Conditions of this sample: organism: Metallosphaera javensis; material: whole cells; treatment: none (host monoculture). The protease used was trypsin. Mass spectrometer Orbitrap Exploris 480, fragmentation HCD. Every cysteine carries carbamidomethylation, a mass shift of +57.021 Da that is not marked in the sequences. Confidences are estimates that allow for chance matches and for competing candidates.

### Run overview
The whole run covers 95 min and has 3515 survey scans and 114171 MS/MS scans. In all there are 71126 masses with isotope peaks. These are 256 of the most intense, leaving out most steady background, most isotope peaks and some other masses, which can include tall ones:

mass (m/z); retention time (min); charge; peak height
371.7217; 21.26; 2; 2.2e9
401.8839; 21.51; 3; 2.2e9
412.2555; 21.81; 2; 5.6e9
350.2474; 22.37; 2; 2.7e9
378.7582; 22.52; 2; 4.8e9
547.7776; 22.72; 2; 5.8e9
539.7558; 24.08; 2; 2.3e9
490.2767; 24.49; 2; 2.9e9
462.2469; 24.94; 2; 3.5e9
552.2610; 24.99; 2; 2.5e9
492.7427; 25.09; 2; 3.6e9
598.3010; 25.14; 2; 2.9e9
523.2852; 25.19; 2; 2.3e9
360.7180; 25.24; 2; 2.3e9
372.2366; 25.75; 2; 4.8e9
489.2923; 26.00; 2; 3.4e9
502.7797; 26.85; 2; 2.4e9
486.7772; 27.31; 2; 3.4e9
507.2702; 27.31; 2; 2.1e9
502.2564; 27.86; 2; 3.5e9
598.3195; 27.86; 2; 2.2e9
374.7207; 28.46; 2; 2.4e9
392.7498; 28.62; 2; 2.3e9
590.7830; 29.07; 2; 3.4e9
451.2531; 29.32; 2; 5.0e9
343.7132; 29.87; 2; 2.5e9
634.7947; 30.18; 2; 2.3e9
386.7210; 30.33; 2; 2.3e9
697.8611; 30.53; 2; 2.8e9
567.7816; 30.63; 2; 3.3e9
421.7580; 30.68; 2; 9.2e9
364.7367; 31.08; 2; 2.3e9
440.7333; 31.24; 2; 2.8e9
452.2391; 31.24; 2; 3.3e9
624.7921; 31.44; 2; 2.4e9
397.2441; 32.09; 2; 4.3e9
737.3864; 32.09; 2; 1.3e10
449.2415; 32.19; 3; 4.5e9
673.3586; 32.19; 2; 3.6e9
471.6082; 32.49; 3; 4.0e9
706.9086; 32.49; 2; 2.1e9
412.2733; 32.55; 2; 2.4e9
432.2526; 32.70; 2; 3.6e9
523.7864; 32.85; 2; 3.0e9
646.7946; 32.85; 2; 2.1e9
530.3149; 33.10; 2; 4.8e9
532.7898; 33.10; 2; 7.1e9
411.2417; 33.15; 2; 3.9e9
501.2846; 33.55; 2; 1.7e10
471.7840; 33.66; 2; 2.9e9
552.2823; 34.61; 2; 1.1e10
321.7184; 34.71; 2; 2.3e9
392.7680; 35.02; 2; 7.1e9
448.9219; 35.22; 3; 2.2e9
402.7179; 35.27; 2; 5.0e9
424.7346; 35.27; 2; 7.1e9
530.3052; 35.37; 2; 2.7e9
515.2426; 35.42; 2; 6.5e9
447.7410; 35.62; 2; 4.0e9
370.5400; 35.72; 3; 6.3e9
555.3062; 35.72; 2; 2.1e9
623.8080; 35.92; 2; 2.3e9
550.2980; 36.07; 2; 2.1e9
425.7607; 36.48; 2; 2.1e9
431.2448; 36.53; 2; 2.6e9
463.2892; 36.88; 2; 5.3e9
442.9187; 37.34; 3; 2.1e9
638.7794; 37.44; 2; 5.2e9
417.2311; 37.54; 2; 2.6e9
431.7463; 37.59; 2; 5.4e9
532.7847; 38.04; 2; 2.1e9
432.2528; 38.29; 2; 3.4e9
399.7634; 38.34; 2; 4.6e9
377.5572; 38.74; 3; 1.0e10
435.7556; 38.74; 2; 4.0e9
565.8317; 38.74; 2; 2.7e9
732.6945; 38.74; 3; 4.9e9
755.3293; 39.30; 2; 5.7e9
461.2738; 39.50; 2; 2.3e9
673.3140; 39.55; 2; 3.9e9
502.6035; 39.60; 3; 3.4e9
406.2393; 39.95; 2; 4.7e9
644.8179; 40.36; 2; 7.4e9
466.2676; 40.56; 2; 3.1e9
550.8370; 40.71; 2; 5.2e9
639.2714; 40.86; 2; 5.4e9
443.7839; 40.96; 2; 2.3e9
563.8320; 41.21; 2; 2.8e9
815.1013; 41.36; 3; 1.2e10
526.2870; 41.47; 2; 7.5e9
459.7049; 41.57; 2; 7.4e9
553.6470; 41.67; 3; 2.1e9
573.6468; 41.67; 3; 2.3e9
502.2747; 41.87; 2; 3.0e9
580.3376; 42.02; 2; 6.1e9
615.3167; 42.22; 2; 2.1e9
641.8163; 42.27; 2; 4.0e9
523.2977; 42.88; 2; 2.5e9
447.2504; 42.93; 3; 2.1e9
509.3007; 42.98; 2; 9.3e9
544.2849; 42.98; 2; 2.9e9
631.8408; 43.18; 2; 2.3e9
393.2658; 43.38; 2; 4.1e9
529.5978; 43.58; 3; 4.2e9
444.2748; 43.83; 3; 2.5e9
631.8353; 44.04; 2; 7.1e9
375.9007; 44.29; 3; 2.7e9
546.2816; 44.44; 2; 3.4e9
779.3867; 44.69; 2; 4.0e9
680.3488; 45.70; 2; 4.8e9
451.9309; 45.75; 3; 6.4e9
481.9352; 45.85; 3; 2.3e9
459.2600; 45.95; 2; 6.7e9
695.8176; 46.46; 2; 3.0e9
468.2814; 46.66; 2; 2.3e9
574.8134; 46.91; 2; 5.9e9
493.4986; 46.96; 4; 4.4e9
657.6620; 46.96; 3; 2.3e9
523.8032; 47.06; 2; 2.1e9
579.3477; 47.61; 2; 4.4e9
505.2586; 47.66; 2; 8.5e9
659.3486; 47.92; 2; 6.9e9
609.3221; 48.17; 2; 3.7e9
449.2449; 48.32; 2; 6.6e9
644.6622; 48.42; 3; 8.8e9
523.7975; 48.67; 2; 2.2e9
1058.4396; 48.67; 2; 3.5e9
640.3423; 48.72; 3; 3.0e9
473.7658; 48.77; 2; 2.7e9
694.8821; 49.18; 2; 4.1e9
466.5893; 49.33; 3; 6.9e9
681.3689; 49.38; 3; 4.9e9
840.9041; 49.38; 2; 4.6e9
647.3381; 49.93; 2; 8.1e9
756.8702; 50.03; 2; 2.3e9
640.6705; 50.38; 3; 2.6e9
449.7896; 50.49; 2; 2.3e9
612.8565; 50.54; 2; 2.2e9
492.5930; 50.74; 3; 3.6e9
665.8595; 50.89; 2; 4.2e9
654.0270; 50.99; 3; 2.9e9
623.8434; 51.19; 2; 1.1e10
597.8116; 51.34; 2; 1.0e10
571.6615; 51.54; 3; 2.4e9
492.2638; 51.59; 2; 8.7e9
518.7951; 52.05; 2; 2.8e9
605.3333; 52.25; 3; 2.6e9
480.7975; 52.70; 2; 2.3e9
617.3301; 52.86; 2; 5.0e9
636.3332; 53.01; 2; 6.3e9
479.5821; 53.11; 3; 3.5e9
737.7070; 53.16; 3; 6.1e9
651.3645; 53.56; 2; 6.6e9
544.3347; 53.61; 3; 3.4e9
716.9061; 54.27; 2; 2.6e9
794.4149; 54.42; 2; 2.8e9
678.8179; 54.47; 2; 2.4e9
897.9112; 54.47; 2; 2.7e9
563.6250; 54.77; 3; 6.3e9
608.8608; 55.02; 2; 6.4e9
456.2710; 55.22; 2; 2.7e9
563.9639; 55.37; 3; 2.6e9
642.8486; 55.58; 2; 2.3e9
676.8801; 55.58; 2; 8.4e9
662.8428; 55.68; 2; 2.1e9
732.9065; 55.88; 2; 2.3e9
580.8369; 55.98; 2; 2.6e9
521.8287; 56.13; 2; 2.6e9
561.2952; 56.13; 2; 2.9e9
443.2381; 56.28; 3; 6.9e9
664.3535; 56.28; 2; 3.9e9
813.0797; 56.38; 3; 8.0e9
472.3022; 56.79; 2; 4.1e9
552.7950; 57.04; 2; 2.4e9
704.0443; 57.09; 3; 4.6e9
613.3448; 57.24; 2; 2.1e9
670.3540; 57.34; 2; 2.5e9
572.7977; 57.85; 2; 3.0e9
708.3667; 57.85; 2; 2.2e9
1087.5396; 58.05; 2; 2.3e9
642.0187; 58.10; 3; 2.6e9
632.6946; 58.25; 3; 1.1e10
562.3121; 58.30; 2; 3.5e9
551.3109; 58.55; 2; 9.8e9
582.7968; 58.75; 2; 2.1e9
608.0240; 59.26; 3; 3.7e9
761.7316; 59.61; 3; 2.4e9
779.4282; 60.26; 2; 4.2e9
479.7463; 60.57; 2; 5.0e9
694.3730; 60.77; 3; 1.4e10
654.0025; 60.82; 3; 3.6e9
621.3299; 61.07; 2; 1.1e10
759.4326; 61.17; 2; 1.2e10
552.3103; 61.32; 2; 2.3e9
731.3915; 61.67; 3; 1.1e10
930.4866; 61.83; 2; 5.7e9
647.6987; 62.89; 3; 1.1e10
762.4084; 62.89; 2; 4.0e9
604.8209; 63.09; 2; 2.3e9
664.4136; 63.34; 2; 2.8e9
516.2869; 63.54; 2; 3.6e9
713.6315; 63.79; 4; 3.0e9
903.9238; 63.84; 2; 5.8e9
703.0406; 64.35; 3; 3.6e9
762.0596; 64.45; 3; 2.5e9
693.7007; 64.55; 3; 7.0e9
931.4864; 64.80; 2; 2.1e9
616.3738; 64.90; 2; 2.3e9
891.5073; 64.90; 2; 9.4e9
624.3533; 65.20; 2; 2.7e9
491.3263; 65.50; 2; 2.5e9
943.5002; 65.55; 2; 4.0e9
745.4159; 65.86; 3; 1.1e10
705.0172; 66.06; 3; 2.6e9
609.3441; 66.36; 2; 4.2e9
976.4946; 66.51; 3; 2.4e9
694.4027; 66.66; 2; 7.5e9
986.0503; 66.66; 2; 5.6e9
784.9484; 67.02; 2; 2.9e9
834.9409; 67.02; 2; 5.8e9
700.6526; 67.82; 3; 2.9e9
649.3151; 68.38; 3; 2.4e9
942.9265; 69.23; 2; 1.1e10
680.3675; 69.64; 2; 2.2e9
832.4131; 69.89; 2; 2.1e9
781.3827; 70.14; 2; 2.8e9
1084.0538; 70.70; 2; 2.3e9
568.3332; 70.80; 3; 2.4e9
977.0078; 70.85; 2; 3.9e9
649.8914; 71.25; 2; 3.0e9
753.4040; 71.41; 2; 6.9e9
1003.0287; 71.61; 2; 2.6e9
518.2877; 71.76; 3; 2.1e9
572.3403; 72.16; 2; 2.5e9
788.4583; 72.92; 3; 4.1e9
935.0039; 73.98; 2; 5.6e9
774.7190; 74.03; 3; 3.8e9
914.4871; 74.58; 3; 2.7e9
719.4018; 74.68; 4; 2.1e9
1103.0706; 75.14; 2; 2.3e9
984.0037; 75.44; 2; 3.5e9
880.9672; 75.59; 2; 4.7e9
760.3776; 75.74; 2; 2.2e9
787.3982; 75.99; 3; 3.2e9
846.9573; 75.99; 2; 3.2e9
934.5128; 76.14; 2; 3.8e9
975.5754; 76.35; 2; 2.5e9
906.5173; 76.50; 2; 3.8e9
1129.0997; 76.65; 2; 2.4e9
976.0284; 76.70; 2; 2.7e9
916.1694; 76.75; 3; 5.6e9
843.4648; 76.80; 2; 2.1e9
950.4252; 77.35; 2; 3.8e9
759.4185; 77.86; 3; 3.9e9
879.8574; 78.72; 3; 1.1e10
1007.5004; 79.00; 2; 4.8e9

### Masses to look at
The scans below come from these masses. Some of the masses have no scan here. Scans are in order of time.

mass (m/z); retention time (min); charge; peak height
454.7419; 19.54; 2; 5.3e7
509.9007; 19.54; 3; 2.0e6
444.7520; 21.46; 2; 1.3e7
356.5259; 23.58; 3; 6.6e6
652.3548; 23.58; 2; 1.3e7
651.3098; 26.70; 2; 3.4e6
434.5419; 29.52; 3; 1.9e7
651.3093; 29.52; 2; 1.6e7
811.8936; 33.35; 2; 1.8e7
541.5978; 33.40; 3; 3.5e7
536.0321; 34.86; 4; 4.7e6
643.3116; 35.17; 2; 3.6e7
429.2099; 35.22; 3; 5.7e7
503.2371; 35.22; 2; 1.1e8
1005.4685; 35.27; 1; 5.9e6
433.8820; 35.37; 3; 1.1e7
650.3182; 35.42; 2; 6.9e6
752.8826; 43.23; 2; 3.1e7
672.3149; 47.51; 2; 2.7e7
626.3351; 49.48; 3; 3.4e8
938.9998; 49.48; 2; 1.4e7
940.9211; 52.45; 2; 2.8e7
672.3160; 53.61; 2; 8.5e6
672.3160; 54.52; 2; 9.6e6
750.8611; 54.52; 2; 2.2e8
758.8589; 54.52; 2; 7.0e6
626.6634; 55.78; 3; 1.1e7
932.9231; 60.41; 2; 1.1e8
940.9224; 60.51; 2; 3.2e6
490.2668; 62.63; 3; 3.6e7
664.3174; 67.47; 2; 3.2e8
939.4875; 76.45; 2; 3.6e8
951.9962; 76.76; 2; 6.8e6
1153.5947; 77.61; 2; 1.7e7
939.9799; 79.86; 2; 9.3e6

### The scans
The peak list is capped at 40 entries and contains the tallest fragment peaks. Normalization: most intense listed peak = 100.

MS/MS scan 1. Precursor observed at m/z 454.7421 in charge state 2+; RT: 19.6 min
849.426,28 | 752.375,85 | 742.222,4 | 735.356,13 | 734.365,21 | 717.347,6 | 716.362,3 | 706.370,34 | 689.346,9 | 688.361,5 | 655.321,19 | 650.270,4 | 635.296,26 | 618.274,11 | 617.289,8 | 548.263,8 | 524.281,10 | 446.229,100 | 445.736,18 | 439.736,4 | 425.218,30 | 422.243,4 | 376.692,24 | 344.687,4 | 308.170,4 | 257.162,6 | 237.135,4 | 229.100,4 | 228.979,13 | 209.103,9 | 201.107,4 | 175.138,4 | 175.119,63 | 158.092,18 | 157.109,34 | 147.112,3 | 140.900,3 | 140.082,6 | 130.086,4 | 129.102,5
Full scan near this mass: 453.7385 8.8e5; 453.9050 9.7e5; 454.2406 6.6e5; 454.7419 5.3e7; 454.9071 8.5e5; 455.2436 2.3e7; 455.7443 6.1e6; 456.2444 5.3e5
ID: RPMYSVR, 99%
Explained peaks:
- 157.109: y1-H2O
- 158.092: y1-NH3
- 175.119: y1
- 201.107: PM-CO internal
- 229.100: PM internal
- 237.135: b2-NH3
- 257.162: y2-NH3
- 376.692: y6++
- 445.736: p-H2O++
- 446.229: p-NH3++
- 524.281: y4
- 548.263: b4
- 617.289: b5-H2O
- 618.274: b5-NH3
- 635.296: b5
- 655.321: y5
- 706.370: a6
- 716.362: b6-H2O
- 717.347: b6-NH3
- 734.365: b6
- 735.356: y6-NH3
- 752.375: y6

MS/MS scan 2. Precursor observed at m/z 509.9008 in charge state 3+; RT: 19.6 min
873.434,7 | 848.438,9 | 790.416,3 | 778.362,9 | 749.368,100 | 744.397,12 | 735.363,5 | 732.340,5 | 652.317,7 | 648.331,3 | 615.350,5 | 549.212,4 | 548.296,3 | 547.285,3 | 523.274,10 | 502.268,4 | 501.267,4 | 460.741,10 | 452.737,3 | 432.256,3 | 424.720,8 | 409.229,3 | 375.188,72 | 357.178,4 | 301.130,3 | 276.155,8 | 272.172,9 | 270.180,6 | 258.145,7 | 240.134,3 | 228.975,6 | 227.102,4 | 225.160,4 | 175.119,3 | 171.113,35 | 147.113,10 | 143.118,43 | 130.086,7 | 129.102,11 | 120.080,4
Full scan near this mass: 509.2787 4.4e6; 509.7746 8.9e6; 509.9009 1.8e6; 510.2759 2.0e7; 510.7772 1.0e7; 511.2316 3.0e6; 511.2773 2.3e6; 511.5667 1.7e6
ID: YHM(+15.99)TPFSTDERK, 90%
Explained peaks:
- 120.080: imm F
- 129.102: y1-H2O
- 130.086: y1-NH3
- 147.113: y1
- 301.130: b2
- 432.256: y3
- 547.285: y4
- 549.212: b4
- 648.331: y5
- 735.363: y6
Probable second peptide in the scan: GIVPENHPR (2+), giving b2 171.113, y1 175.119, b3 270.180, y2 272.172, y3 409.229, y4 523.274, y5 652.317, y6 749.368, y7 848.438

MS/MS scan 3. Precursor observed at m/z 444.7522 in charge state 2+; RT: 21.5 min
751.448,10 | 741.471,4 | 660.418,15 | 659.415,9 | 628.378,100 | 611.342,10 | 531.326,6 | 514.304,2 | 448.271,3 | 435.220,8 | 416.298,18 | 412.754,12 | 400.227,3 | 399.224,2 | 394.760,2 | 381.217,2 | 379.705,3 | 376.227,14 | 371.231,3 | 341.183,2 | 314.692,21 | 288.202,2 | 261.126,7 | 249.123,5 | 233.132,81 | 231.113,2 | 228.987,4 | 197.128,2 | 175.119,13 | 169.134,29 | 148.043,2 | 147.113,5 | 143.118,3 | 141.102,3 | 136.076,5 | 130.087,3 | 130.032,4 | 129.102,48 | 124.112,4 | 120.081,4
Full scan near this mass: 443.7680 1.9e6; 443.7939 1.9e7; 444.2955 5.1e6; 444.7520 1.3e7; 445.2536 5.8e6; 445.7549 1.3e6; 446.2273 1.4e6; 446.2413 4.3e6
ID: M(+15.99)LPDKLR, 99%
Explained peaks:
- 175.119: y1
- 197.128: b2-CH4SO
- 233.132: a2
- 261.126: b2
- 288.202: y2
- 314.692: y5++
- 341.183: PDK internal
- 371.231: y6++
- 412.754: p-CH4SO++
- 416.298: y3
- 514.304: y4-NH3
- 531.326: y4
- 628.378: y5

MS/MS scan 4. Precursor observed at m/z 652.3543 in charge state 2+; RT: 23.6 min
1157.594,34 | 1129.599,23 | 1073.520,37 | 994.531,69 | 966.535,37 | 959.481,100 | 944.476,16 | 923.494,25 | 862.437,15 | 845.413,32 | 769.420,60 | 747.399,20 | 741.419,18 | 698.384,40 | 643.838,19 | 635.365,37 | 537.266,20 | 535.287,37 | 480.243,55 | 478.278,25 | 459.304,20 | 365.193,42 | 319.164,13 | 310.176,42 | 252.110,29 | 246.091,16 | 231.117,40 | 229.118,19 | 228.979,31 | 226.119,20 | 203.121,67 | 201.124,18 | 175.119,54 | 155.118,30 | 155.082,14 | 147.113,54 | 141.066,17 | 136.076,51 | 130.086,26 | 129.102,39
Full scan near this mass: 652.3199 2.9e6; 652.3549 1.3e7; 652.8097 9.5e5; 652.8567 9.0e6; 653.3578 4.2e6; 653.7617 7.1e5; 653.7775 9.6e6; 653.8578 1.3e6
ID: RVIAEEAPGAYK, 90%
Explained peaks:
- 129.102: y1-H2O
- 130.086: y1-NH3
- 136.076: imm Y
- 147.113: y1
- 226.119: APG internal
- 310.176: y2
- 535.287: y5
- 643.838: p-NH3++
- 698.384: b6
- 769.420: b7
- 923.494: b9
- 966.535: a10
- 994.531: b10
- 1129.599: a11
- 1157.594: b11

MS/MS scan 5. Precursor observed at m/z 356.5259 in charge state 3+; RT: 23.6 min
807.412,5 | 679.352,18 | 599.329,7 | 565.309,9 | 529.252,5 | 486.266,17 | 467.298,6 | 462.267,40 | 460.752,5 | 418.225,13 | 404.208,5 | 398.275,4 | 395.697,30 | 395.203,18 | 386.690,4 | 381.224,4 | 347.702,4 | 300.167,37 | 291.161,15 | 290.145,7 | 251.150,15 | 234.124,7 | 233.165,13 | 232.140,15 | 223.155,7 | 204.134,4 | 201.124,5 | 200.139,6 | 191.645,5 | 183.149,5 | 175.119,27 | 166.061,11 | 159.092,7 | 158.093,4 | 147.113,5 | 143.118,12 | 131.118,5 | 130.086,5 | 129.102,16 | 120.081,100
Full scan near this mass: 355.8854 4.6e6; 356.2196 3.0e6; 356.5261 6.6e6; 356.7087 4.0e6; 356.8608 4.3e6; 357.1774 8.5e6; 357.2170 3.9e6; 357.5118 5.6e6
ID: FIQNFKDR, 99%
Explained peaks:
- 120.081: imm F
- 158.093: y1-NH3
- 175.119: y1
- 233.165: a2
- 290.145: y2
- 395.203: y6-H2O++
- 395.697: y6-NH3++
- 404.208: y6++
- 460.752: y7++
- 565.309: y4
- 679.352: y5
- 807.412: y6

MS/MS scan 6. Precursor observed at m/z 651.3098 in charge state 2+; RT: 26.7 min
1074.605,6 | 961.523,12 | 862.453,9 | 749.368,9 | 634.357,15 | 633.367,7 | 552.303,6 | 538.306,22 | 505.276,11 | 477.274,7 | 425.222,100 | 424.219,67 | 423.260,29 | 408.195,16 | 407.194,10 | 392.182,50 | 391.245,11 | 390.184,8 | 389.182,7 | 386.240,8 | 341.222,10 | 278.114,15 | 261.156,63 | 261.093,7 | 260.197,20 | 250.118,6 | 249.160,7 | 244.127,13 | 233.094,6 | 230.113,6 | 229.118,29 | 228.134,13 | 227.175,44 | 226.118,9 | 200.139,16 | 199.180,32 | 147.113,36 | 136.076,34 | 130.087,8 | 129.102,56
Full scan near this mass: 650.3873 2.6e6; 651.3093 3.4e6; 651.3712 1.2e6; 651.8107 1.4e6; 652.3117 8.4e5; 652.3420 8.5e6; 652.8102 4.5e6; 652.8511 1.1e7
ID: MEEIVKDYM(+15.99)K, 50% or M(+15.99)EEIVKDYMK, 10%
The peaks do not settle the modification site.
Explained peaks for the leading candidate:
- 129.102: y1-H2O
- 130.087: y1-NH3
- 136.076: imm Y
- 147.113: y1
- 233.094: a2
- 261.093: b2

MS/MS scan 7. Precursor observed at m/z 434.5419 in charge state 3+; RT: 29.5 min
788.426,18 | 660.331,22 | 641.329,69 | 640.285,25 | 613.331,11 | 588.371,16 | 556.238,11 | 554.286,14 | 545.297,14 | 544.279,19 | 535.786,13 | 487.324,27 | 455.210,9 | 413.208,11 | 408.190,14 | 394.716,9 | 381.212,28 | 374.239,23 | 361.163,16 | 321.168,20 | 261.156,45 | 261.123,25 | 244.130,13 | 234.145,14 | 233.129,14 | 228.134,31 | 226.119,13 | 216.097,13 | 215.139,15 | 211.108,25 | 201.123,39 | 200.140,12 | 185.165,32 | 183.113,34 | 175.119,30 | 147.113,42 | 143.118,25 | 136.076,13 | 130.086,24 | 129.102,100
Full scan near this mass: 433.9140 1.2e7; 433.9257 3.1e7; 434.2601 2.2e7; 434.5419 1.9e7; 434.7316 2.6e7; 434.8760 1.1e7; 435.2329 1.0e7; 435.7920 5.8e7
ID: M(+15.99)EEIVKDYMK, 55%
Explained peaks:
- 129.102: y1-H2O
- 130.086: y1-NH3
- 136.076: imm Y
- 147.113: y1
- 261.123: y2-NH3
- 413.208: p-CH4SO+++
- 554.286: b5-CH4SO
- 556.238: y4

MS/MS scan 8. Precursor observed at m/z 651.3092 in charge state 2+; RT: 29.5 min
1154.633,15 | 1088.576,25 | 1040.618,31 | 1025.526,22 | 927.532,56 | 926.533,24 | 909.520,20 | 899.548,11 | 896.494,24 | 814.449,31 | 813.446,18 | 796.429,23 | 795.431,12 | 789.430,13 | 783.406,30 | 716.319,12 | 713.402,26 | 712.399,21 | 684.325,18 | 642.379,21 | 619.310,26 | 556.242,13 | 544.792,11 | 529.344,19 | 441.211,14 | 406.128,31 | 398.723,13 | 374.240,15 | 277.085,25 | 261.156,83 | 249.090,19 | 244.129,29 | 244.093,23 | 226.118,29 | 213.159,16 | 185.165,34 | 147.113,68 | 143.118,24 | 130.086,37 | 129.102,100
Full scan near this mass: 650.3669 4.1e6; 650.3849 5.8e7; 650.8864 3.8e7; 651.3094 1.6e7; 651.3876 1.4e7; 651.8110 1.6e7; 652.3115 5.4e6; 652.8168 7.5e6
ID: M(+15.99)EEIVKDYMK, 99%
Explained peaks:
- 129.102: y1-H2O
- 130.086: y1-NH3
- 147.113: y1
- 249.090: a2
- 277.085: b2
- 406.128: b3
- 441.211: y3
- 556.242: y4
- 619.310: p-CH4SO++
- 783.406: y6
- 896.494: y7
- 1025.526: y8

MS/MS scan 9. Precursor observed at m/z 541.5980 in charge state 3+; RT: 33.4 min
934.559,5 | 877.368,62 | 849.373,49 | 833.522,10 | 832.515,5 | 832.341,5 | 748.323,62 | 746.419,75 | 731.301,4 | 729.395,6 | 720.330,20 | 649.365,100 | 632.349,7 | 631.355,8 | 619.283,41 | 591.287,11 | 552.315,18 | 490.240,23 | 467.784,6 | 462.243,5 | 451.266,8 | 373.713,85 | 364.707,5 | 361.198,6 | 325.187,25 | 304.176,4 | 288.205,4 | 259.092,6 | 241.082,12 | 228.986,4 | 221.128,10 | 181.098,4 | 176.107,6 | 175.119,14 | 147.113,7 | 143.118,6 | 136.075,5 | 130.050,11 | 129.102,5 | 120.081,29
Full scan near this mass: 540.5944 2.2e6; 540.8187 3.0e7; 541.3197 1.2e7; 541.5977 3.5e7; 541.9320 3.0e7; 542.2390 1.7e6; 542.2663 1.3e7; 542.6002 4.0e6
ID: RFGEEEEPPTYIR, 99%
Explained peaks:
- 120.081: imm F
- 136.075: imm Y
- 175.119: y1
- 241.082: EE-H2O internal
- 259.092: EE internal
- 288.205: y2
- 304.176: b2
- 325.187: y5++
- 361.198: b3
- 364.707: y6-H2O++
- 373.713: y6++
- 451.266: y3
- 462.243: a4
- 490.240: b4
- 552.315: y4
- 591.287: a5
- 619.283: b5
- 631.355: y5-H2O
- 649.365: y5
- 720.330: a6
- 729.395: y6-NH3
- 731.301: b6-NH3
- 746.419: y6
- 748.323: b6
- 849.373: a7
- 877.368: b7

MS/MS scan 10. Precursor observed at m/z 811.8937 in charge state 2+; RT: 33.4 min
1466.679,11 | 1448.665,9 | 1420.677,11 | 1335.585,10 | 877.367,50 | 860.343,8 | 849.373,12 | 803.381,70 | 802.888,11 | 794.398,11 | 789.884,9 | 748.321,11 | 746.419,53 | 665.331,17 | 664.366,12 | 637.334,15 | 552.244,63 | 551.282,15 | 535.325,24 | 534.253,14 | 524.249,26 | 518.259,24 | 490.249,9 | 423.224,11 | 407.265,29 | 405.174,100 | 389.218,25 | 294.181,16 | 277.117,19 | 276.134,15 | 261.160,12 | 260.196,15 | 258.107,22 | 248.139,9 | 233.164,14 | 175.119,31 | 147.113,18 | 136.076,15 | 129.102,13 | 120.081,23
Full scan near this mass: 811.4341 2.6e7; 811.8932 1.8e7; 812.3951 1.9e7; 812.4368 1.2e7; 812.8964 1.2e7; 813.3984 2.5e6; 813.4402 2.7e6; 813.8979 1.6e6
The same neutral mass as scan 9, in a different charge state and at about the same time. The peaks in common include that scan's b6, b7, y1 and y6.
ID: RFGEEEEPPTYIR, 99%
Explained peaks:
- 120.081: imm F
- 136.076: imm Y
- 175.119: y1
- 746.419: y6
- 748.321: b6
- 802.888: p-H2O++
- 803.381: p-NH3++
- 849.373: a7
- 860.343: b7-NH3
- 877.367: b7
- 1335.585: b11
- 1420.677: a12
- 1448.665: b12
- 1466.679: y12

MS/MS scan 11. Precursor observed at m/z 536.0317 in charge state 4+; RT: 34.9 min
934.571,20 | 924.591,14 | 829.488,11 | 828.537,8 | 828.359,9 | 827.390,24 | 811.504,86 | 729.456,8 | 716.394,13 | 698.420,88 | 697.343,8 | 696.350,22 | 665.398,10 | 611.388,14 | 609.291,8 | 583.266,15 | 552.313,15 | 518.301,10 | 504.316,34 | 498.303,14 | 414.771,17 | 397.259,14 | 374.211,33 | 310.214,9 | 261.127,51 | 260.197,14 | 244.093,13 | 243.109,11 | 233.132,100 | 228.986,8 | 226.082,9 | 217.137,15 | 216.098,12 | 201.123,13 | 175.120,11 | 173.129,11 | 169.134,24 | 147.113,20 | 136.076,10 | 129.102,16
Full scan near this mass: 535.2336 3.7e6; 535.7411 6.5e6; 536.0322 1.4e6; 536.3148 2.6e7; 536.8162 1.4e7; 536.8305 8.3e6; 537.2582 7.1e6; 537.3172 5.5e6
ID: unidentified
A peptide near this m/z would explain some peaks: M(+15.99)LISLTHLK (2+), giving y1 147.113, y2 260.197, b2 261.127, b3 374.211, y3 397.259, y4 498.303, y5 611.388, y6 698.420, y7 811.504, y8 924.591

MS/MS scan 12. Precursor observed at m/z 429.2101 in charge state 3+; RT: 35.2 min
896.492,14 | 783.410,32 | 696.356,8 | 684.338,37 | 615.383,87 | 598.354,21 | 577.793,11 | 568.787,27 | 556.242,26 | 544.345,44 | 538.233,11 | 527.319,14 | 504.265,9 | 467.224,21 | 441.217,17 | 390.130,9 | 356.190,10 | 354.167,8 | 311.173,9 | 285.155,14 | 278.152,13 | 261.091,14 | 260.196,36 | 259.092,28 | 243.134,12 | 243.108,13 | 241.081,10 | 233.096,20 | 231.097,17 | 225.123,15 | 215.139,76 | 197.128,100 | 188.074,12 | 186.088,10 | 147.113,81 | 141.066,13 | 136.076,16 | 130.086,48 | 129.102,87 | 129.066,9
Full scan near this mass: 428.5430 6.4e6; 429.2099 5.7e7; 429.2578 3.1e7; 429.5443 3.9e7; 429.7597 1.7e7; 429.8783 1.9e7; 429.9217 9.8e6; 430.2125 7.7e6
Relative to scan 8, the neutral mass is about 16.00 Da lighter. Recurring here: that scan's y1, y3, y4, y6 and y7. Shifted by that mass: scan 8's b2 to 261.091, b3 to 390.130.
ID: MEEIVKDYMK, 99%
Explained peaks:
- 129.102: y1-H2O
- 130.086: y1-NH3
- 136.076: imm Y
- 147.113: y1
- 233.096: a2
- 261.091: b2
- 278.152: y2
- 390.130: b3
- 441.217: y3
- 504.265: y8-H2O++
- 538.233: y4-H2O
- 556.242: y4
- 568.787: y9-H2O++
- 577.793: y9++
- 684.338: y5
- 783.410: y6
- 896.492: y7

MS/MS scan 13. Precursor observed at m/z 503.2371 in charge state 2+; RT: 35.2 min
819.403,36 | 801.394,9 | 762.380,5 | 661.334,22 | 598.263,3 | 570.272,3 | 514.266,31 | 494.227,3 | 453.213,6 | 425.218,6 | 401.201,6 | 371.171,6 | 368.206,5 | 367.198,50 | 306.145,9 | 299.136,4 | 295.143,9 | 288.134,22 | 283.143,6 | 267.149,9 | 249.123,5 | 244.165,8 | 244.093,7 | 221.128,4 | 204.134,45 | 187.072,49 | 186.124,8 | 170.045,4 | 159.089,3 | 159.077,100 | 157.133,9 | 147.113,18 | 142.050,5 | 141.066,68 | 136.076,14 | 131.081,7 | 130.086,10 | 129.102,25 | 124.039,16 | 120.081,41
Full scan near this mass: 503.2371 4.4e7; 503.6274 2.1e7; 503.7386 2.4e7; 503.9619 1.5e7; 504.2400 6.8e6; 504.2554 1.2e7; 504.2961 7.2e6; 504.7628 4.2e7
ID: GEGTFFYGK, 99%
Explained peaks:
- 120.081: imm F
- 129.102: y1-H2O
- 130.086: y1-NH3
- 136.076: imm Y
- 147.113: y1
- 159.077: a2
- 186.124: y2-H2O
- 187.072: b2
- 204.134: y2
- 244.093: b3
- 249.123: y4-NH3++
- 267.149: FF-CO internal
- 288.134: GTF-H2O internal
- 295.143: FF internal
- 306.145: GTF internal
- 367.198: y3
- 401.201: y7-H2O++
- 453.213: GTFF internal
- 494.227: p-H2O++
- 514.266: y4
- 661.334: y5
- 762.380: y6
- 801.394: y7-H2O
- 819.403: y7

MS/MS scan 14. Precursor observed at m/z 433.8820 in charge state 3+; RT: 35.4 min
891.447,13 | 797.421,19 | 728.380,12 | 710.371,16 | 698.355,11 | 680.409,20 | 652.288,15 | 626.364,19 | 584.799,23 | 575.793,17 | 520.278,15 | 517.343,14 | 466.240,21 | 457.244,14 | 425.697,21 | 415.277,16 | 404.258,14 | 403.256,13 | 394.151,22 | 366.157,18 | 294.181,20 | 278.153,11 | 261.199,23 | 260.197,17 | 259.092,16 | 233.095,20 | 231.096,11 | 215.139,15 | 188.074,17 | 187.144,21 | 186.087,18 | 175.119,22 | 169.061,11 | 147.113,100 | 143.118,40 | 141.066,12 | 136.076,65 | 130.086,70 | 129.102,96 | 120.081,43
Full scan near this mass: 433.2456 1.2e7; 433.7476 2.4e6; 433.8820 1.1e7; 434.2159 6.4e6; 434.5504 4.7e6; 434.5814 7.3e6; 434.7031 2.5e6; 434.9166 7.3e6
Compared with scan 12, this peptide measures about 14.02 Da heavier. Shared peaks include scan 12's y1 and y2. Moved by the same mass, divided by the ion's charge: that scan's y5 to 698.355, y6 to 797.421, y9++ to 584.799.
ID: MEEIVK(+14.02)DYMK, 55% or MEEIVKD(+14.02)YMK, 35%
The peaks do not settle the modification site.
Explained peaks for the leading candidate:
- 129.102: y1-H2O
- 130.086: y1-NH3
- 136.076: imm Y
- 147.113: y1
- 233.095: a2
- 278.153: y2
- 520.278: y8++
- 575.793: y9-H2O++
- 584.799: y9++
- 698.355: y5
- 797.421: y6

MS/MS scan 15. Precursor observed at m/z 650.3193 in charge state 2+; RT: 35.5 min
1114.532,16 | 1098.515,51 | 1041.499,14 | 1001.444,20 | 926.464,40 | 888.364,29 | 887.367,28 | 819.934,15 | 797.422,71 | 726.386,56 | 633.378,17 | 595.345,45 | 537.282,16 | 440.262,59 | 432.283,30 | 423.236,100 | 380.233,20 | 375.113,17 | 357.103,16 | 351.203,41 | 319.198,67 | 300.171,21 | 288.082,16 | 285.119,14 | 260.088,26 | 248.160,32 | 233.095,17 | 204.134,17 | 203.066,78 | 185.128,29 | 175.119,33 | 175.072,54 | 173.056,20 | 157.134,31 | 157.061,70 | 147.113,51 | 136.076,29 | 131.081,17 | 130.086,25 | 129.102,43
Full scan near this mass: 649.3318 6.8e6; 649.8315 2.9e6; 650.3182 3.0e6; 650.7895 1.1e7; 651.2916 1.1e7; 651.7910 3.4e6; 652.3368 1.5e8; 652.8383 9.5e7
ID: MEEIVK(+14.02)DYMK, 15% or MEEIVKD(+14.02)YMK, 10%
The peaks do not settle the modification site.
Explained peaks for the leading candidate:
- 129.102: y1-H2O
- 130.086: y1-NH3
- 136.076: imm Y
- 147.113: y1
- 233.095: a2
- 726.386: b6-H2O
- 797.422: y6

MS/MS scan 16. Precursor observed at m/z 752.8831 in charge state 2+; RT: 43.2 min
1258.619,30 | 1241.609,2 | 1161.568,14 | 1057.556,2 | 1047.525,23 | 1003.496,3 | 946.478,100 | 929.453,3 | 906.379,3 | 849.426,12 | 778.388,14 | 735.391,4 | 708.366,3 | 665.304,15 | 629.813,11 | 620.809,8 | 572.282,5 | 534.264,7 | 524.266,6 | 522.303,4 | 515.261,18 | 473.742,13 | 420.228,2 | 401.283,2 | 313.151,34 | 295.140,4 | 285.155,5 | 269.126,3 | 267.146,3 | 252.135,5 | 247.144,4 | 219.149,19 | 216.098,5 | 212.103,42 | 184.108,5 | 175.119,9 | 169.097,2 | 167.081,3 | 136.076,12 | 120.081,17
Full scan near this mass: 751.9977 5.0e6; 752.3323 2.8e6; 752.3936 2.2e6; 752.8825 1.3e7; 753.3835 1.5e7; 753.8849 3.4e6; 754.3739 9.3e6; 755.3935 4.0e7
ID: FVPNTPALMNSGTR, 99%
Explained peaks:
- 120.081: imm F
- 169.097: PA internal
- 175.119: y1
- 184.108: PN-CO internal
- 212.103: PN internal
- 216.098: NT internal
- 219.149: a2
- 247.144: b2
- 295.140: PNT-H2O internal
- 313.151: PNT internal
- 473.742: y9++
- 515.261: y10-H2O++
- 524.266: y10++
- 534.264: y5
- 572.282: y11-H2O++
- 620.809: y12-H2O++
- 629.813: y12++
- 665.304: y6
- 778.388: y7
- 849.426: y8
- 929.453: y9-NH3
- 946.478: y9
- 1047.525: y10
- 1161.568: y11
- 1258.619: y12

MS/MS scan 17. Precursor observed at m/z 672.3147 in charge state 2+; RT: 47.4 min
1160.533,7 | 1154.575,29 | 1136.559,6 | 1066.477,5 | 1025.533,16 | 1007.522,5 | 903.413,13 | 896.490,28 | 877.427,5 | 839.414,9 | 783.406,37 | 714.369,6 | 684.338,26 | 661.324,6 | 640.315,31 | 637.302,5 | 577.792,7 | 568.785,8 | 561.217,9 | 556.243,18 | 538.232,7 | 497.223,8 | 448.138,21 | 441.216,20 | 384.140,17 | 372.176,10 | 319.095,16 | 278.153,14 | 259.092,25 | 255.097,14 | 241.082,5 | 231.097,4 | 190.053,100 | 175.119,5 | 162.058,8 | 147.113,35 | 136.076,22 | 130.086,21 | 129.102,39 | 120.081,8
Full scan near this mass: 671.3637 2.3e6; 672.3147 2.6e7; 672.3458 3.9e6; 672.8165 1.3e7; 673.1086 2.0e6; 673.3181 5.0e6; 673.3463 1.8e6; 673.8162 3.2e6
Relative to scan 8, this peptide measures about 42.01 Da heavier. Shared peaks include scan 8's y1, y3, y4, y6, y7 and y8. Shifted by that mass: that scan's b2 to 319.095, b3 to 448.138.
ID: (+42.01)-M(+15.99)EEIVKDYMK, 99%
Explained peaks:
- 129.102: y1-H2O
- 130.086: y1-NH3
- 136.076: imm Y
- 147.113: y1
- 162.058: a1
- 190.053: b1
- 231.097: EE-CO internal
- 241.082: EE-H2O internal
- 255.097: b2-CH4SO
- 259.092: EE internal
- 278.153: y2
- 319.095: b2
- 372.176: EEI internal
- 384.140: b3-CH4SO
- 441.216: y3
- 448.138: b3
- 497.223: b4-CH4SO
- 538.232: y4-H2O
- 556.243: y4
- 561.217: b4
- 568.785: y9-H2O++
- 577.792: y9++
- 640.315: p-CH4SO++
- 684.338: y5
- 783.406: y6
- 839.414: b7-CH4SO
- 896.490: y7
- 903.413: b7
- 1007.522: y8-H2O
- 1025.533: y8
- 1066.477: b8
- 1136.559: y9-H2O
- 1154.575: y9

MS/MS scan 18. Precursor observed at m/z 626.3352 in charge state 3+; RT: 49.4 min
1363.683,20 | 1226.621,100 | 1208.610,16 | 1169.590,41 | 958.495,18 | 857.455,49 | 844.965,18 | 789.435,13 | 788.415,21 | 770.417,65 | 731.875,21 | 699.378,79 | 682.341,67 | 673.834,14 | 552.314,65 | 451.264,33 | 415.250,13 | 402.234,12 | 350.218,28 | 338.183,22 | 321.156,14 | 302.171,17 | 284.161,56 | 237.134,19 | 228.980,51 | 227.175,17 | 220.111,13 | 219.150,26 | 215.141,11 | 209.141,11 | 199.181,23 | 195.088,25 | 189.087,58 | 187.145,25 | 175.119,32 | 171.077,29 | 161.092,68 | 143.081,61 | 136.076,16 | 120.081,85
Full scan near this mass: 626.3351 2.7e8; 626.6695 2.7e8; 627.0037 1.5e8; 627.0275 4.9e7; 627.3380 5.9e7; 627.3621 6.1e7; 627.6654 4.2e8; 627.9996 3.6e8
ID: STLIVHGPNTSAFTLYR, 99%
Explained peaks:
- 120.081: imm F
- 136.076: imm Y
- 161.092: a2
- 171.077: b2-H2O
- 175.119: y1
- 187.145: TL-CO internal
- 189.087: b2
- 195.088: HG internal
- 199.181: LI-CO internal
- 209.141: VH-CO internal
- 215.141: TL internal
- 227.175: LI internal
- 237.134: VH internal
- 284.161: b3-H2O
- 302.171: b3
- 321.156: y2-NH3
- 338.183: y2
- 350.218: IVH internal
- 415.250: b4
- 451.264: y3
- 552.314: y4
- 673.834: y12-NH3++
- 682.341: y12++
- 699.378: y5
- 731.875: y13++
- 770.417: y6
- 788.415: y14++
- 844.965: y15++
- 857.455: y7
- 958.495: y8
- 1169.590: y10
- 1208.610: y11-H2O
- 1226.621: y11
- 1363.683: y12

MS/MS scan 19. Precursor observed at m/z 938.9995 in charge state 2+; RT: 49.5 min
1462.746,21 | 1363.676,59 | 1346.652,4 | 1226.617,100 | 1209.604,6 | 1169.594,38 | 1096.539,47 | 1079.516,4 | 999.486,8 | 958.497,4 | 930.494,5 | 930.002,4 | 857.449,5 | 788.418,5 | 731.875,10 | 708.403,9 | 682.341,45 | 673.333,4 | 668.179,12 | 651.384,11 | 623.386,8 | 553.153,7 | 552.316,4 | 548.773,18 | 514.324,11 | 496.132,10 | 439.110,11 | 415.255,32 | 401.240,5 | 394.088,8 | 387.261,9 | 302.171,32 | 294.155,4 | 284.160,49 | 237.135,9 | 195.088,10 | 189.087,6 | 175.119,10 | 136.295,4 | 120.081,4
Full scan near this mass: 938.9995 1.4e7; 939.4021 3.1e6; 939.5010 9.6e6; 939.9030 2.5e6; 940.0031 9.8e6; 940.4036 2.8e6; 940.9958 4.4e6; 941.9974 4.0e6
Same neutral mass as scan 18, in a different charge state and at about the same time. Recurring here: that scan's y7, y8, y10, y11, y12, y12++, y13++ and y14++.
ID: STLIVHGPNTSAFTLYR, 99%
Explained peaks:
- 120.081: imm F
- 175.119: y1
- 189.087: b2
- 195.088: HG internal
- 237.135: VH internal
- 284.160: b3-H2O
- 294.155: VHG internal
- 302.171: b3
- 387.261: a4
- 415.255: b4
- 514.324: b5
- 552.316: y4
- 623.386: a6
- 651.384: b6
- 673.333: y12-H2O++
- 682.341: y12++
- 708.403: b7
- 731.875: y13++
- 788.418: y14++
- 857.449: y7
- 930.002: p-H2O++
- 930.494: p-NH3++
- 958.497: y8
- 1169.594: y10
- 1226.617: y11
- 1346.652: y12-NH3
- 1363.676: y12
- 1462.746: y13

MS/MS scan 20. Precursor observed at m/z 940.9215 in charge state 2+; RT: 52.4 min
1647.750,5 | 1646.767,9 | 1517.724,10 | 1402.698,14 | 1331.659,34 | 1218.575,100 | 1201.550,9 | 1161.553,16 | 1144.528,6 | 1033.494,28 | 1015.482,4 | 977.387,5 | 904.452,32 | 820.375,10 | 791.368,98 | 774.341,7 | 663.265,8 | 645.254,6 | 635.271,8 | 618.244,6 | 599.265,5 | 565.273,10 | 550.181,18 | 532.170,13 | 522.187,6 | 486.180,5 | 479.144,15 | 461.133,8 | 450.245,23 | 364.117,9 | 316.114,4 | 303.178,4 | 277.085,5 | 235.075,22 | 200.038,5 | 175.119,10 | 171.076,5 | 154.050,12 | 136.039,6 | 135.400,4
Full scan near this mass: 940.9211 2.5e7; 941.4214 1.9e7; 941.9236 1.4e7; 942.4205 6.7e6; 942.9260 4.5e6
ID: no peptide assigned

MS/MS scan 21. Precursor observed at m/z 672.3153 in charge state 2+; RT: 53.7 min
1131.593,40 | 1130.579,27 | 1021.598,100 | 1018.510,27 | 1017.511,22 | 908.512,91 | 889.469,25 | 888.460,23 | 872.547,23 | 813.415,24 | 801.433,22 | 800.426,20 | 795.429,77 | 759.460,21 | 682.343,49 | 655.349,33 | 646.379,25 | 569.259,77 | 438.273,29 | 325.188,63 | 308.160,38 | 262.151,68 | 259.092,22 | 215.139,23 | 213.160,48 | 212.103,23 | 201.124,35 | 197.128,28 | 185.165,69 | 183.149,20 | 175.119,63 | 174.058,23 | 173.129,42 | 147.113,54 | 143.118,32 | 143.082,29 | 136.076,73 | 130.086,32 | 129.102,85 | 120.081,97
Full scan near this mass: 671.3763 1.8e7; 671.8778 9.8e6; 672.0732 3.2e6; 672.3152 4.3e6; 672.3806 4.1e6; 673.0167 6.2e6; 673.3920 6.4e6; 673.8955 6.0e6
ID: (+42.01)-MEEIVKDYM(+15.99)K, 50% or (+42.01)-M(+15.99)EEIVKDYMK, 10%
The peaks do not settle the modification site.
Explained peaks for the leading candidate:
- 129.102: y1-H2O
- 130.086: y1-NH3
- 136.076: imm Y
- 147.113: y1
- 174.058: b1

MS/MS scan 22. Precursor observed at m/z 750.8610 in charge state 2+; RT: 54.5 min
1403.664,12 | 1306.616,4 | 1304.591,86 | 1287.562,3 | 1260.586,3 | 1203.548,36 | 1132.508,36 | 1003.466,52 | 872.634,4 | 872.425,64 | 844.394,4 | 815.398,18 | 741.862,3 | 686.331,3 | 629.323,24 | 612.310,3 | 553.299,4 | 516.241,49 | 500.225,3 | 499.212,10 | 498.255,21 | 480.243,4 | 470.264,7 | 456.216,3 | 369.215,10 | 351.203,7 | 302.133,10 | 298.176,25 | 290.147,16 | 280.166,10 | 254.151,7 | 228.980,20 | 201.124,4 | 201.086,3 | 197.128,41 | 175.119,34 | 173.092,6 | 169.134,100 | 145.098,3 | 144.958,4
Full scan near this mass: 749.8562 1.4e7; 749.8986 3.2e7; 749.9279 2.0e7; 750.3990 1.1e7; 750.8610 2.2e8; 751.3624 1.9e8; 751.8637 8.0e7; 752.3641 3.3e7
ID: PVTAEMGWLPEDR, 99%
Explained peaks:
- 145.098: TA-CO internal
- 169.134: a2
- 173.092: TA internal
- 175.119: y1
- 197.128: b2
- 201.086: AE internal
- 201.124: VT internal
- 280.166: b3-H2O
- 290.147: y2
- 298.176: b3
- 302.133: TAE internal
- 351.203: b4-H2O
- 369.215: b4
- 470.264: a5
- 480.243: b5-H2O
- 498.255: b5
- 499.212: y4-NH3
- 516.241: y4
- 629.323: y5
- 741.862: p-H2O++
- 815.398: y6
- 872.425: y7
- 1003.466: y8
- 1132.508: y9
- 1203.548: y10
- 1287.562: y11-NH3
- 1304.591: y11
- 1403.664: y12

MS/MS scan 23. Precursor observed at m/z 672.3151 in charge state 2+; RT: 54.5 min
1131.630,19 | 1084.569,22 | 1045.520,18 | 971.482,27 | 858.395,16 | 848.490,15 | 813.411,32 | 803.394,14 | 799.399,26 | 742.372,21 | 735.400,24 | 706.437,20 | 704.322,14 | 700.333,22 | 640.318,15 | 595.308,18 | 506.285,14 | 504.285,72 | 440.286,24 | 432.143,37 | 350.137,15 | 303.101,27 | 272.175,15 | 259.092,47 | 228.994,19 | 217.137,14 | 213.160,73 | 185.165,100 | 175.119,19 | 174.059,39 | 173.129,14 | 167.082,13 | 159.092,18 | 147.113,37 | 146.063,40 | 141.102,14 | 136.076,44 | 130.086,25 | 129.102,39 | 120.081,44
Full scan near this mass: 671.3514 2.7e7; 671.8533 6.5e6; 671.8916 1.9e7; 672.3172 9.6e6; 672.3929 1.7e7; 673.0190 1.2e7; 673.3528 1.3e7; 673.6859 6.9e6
ID: (+42.01)-MEEIVKDYM(+15.99)K, 99%
Explained peaks:
- 129.102: y1-H2O
- 130.086: y1-NH3
- 136.076: imm Y
- 146.063: a1
- 147.113: y1
- 174.059: b1
- 303.101: b2
- 432.143: b3
- 640.318: p-CH4SO++
- 700.333: y5
- 735.400: y6-CH4SO
- 799.399: y6
- 848.490: y7-CH4SO

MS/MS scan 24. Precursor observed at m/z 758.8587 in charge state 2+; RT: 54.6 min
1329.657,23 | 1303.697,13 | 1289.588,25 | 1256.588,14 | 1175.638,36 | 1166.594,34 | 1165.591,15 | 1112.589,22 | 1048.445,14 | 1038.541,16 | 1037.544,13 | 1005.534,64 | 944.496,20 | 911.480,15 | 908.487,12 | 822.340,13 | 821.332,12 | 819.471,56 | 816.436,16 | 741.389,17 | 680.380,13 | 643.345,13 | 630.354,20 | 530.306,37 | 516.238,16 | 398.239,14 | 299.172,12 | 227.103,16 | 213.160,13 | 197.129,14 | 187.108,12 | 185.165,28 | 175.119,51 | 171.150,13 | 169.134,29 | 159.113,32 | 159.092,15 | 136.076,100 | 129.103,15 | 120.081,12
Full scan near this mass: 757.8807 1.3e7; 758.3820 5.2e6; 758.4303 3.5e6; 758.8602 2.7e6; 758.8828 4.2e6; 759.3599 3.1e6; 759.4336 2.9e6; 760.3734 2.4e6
ID: PVTAEM(+15.99)GWLPEDR, 30%
Explained peaks:
- 159.092: imm W
- 169.134: a2
- 175.119: y1
- 197.129: b2
- 516.238: y4
- 1256.588: y11-CH4SO

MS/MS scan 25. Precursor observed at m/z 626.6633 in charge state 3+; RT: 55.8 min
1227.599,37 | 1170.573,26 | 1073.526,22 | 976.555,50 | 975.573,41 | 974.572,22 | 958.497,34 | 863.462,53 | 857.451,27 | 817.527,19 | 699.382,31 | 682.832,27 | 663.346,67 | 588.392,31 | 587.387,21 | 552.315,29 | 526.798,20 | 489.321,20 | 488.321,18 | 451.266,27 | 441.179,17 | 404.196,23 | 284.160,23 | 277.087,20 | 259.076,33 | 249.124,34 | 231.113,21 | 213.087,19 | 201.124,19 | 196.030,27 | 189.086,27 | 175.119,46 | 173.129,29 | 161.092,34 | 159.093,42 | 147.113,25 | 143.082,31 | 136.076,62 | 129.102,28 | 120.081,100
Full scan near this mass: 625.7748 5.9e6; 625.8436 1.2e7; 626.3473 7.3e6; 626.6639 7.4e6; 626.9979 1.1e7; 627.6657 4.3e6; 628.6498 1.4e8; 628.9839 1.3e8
Against scan 19, the neutral mass is about 0.98 Da heavier. The peaks in common include that scan's b2, y1, y4, y7 and y8. Moved by the same mass, divided by the ion's charge: scan 19's y10 to 1170.573, y11 to 1227.599, y12++ to 682.832.
ID: STLIVHGPN(+0.98)TSAFTLYR, 99%
Explained peaks:
- 120.081: imm F
- 136.076: imm Y
- 161.092: a2
- 175.119: y1
- 189.086: b2
- 213.087: PN(+0.98) internal
- 231.113: FT-H2O internal
- 249.124: FT internal
- 284.160: b3-H2O
- 451.266: y3
- 552.315: y4
- 682.832: y12++
- 699.382: y5
- 857.451: y7
- 958.497: y8
- 1073.526: y9
- 1170.573: y10
- 1227.599: y11

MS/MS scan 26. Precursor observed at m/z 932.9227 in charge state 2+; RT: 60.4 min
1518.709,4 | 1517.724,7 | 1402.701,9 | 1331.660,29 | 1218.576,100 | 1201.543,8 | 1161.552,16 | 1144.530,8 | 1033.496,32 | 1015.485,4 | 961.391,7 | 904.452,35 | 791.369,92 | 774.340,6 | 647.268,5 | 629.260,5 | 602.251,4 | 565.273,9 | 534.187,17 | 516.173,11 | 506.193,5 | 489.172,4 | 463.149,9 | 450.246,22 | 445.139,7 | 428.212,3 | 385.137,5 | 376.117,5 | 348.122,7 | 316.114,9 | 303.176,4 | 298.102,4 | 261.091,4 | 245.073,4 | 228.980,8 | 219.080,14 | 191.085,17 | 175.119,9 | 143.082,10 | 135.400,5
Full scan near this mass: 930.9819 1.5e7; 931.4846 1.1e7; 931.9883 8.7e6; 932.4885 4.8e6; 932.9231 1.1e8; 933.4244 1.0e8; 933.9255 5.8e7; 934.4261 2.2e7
ID: not identified

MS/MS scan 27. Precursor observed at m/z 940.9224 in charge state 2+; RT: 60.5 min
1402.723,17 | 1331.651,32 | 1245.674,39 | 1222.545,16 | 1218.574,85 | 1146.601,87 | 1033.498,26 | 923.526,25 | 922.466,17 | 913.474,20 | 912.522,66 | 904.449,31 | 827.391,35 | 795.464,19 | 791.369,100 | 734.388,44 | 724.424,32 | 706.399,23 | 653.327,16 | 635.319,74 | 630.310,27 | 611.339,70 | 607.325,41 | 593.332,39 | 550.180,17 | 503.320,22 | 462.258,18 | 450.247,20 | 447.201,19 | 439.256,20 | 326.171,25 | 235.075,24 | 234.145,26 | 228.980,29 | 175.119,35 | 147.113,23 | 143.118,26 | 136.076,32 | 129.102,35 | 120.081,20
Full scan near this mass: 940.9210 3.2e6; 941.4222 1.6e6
ID: not identified

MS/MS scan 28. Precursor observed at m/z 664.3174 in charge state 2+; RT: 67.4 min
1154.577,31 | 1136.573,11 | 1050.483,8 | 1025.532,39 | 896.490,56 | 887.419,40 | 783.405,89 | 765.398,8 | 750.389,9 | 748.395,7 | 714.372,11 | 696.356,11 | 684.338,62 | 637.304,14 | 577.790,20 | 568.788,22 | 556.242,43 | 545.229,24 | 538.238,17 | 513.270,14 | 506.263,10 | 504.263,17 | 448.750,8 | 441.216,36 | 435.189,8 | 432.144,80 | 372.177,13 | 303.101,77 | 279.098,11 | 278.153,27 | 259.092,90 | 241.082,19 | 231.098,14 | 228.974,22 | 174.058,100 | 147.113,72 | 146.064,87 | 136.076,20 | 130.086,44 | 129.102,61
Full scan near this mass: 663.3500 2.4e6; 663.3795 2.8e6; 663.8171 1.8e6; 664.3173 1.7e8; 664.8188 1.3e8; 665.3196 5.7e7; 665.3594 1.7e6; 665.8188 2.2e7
Against scan 17, the neutral mass is about 15.99 Da lighter. The peaks in common include scan 17's y3, y4, y5, y6, y7, y8, y9 and y9++. Moved by the same mass: that scan's b1 to 174.058, b2 to 303.101, b3 to 432.144, b4 to 545.229, b7 to 887.419.
ID: (+42.01)-MEEIVKDYMK, 99%
Explained peaks:
- 129.102: y1-H2O
- 130.086: y1-NH3
- 136.076: imm Y
- 146.064: a1
- 147.113: y1
- 174.058: b1
- 231.098: EE-CO internal
- 241.082: EE-H2O internal
- 259.092: EE internal
- 278.153: y2
- 279.098: DY internal
- 303.101: b2
- 372.177: EEI internal
- 432.144: b3
- 441.216: y3
- 448.750: y7++
- 504.263: y8-H2O++
- 506.263: VKDY internal
- 513.270: y8++
- 538.238: y4-H2O
- 545.229: b4
- 556.242: y4
- 568.788: y9-H2O++
- 577.790: y9++
- 684.338: y5
- 765.398: y6-H2O
- 783.405: y6
- 887.419: b7
- 896.490: y7
- 1025.532: y8
- 1050.483: b8
- 1136.573: y9-H2O
- 1154.577: y9

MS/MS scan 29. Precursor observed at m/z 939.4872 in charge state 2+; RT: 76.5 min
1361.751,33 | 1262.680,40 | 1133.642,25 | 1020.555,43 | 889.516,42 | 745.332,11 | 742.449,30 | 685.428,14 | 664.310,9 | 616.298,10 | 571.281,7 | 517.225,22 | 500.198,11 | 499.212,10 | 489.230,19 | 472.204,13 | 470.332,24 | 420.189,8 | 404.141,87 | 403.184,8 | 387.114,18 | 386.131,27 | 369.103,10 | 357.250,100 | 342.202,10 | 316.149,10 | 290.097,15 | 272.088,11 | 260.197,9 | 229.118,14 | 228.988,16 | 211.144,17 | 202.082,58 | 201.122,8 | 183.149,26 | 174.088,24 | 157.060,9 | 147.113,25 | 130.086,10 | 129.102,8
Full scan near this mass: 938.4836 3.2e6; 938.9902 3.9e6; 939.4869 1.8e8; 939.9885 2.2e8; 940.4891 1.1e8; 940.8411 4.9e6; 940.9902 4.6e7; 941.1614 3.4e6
ID: NSSDIVELMFGSQLPIK, 99%
Explained peaks:
- 129.102: y1-H2O
- 130.086: y1-NH3
- 147.113: y1
- 174.088: a2
- 183.149: LP-CO internal
- 201.122: DI-CO internal
- 202.082: b2
- 211.144: LP internal
- 229.118: DI internal
- 260.197: y2
- 272.088: b3-NH3
- 290.097: SSD internal
- 316.149: SDI internal
- 342.202: IVE internal
- 357.250: y3
- 386.131: b4-H2O
- 387.114: b4-NH3
- 403.184: SSDI internal
- 404.141: b4
- 420.189: FGSQ internal
- 470.332: y4
- 489.230: a5
- 499.212: b5-H2O
- 500.198: b5-NH3
- 517.225: b5
- 616.298: b6
- 685.428: y6
- 742.449: y7
- 745.332: b7
- 889.516: y8
- 1020.555: y9
- 1133.642: y10
- 1262.680: y11
- 1361.751: y12

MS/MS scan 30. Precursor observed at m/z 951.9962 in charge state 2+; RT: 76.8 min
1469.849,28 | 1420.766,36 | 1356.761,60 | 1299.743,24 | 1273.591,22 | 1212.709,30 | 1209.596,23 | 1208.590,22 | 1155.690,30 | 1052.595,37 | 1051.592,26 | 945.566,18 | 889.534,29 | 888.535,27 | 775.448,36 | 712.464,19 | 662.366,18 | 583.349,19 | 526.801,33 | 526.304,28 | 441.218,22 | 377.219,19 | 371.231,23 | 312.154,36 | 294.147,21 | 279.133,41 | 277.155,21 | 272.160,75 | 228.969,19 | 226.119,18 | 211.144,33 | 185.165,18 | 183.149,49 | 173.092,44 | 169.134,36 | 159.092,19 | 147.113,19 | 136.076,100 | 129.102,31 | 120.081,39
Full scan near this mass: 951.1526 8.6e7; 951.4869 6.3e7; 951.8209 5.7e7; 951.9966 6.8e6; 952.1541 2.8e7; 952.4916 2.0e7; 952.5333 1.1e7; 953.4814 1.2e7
ID: not identified

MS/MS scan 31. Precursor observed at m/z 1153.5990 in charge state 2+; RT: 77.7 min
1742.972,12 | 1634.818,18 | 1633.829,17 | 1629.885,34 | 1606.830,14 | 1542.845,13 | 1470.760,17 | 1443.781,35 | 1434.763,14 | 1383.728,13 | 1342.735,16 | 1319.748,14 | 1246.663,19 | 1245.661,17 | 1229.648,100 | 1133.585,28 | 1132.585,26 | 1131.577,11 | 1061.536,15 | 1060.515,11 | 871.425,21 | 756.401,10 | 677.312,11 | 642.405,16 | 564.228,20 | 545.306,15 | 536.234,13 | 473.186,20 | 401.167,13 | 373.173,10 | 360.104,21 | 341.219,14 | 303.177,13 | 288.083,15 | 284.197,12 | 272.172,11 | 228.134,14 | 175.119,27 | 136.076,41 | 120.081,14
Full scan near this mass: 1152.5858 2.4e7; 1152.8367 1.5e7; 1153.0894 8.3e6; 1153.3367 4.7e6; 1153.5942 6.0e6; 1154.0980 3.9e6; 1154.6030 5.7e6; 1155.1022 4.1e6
ID: N(+0.98)GDLYISVTLPSLEVGTVGGGTR, 80%
Explained peaks:
- 136.076: imm Y
- 175.119: y1
- 288.083: b3
- 373.173: a4
- 401.167: b4
- 536.234: a5
- 564.228: b5
- 677.312: b6
- 1060.515: b10-NH3
- 1132.585: y12
- 1133.585: y12 iso1
- 1229.648: y13
- 1342.735: y14
- 1443.781: y15
- 1542.845: y16
- 1629.885: y17
- 1742.972: y18

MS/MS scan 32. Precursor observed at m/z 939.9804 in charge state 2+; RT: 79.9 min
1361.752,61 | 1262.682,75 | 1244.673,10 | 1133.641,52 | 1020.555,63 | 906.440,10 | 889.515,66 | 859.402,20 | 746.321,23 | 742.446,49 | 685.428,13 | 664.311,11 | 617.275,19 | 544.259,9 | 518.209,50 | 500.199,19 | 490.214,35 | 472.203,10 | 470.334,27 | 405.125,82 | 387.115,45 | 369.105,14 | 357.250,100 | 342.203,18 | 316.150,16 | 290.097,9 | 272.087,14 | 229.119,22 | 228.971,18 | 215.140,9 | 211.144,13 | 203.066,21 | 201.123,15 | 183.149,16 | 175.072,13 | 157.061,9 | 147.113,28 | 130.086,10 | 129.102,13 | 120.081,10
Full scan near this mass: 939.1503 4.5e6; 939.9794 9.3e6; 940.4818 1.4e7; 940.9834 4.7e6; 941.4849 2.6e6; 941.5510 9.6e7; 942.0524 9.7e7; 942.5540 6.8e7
Relative to scan 29, this peptide measures about 0.99 Da heavier. Shared peaks include scan 29's y4, y6, y7, y8, y9, y10, y11 and y12. Shifted by that mass: that scan's b2 to 203.066, b4 to 405.125, b5 to 518.209, b6 to 617.275, b7 to 746.321.
ID: N(+0.98)SSDIVELMFGSQLPIK, 99%
Explained peaks:
- 120.081: imm F
- 129.102: y1-H2O
- 130.086: y1-NH3
- 147.113: y1
- 175.072: a2
- 183.149: LP-CO internal
- 201.123: DI-CO internal
- 203.066: b2
- 211.144: LP internal
- 229.119: DI internal
- 272.087: b3-H2O
- 290.097: b3
- 316.150: SDI internal
- 342.203: IVE internal
- 357.250: y3
- 387.115: b4-H2O
- 405.125: b4
- 470.334: y4
- 490.214: a5
- 500.199: b5-H2O
- 518.209: b5
- 617.275: b6
- 685.428: y6
- 742.446: y7
- 746.321: b7
- 859.402: b8
- 889.515: y8
- 1020.555: y9
- 1133.641: y10
- 1244.673: y11-H2O
- 1262.682: y11
- 1361.752: y12

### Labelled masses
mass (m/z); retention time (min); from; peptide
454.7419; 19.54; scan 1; RPMYSVR
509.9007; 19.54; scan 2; YHM(+15.99)TPFSTDERK
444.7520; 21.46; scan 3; M(+15.99)LPDKLR
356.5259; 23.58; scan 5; FIQNFKDR
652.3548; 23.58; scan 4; RVIAEEAPGAYK
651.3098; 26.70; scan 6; MEEIVKDYM(+15.99)K (uncertain)
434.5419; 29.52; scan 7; M(+15.99)EEIVKDYMK (uncertain)
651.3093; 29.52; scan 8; M(+15.99)EEIVKDYMK
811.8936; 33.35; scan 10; RFGEEEEPPTYIR
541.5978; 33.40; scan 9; RFGEEEEPPTYIR
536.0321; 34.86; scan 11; unknown
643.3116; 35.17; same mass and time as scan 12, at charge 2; MEEIVKDYMK
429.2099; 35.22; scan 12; MEEIVKDYMK
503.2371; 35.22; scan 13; GEGTFFYGK
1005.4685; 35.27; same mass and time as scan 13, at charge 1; GEGTFFYGK
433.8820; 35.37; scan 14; MEEIVK(+14.02)DYMK (site uncertain)
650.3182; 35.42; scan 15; MEEIVK(+14.02)DYMK (only a guess)
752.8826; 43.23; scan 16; FVPNTPALMNSGTR
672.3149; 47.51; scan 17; (+42.01)-M(+15.99)EEIVKDYMK
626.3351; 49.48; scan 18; STLIVHGPNTSAFTLYR
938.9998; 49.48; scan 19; STLIVHGPNTSAFTLYR
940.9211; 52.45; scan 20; unknown
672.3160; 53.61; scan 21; (+42.01)-MEEIVKDYM(+15.99)K (uncertain)
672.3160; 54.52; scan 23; (+42.01)-MEEIVKDYM(+15.99)K
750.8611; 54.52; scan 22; PVTAEMGWLPEDR
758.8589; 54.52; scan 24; PVTAEM(+15.99)GWLPEDR (only a guess)
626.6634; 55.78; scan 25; STLIVHGPN(+0.98)TSAFTLYR
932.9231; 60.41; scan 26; unknown
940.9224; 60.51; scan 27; unknown
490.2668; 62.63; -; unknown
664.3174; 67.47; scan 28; (+42.01)-MEEIVKDYMK
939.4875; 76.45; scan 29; NSSDIVELMFGSQLPIK
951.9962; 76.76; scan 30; unknown
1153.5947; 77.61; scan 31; N(+0.98)GDLYISVTLPSLEVGTVGGGTR (uncertain)
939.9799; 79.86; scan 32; N(+0.98)SSDIVELMFGSQLPIK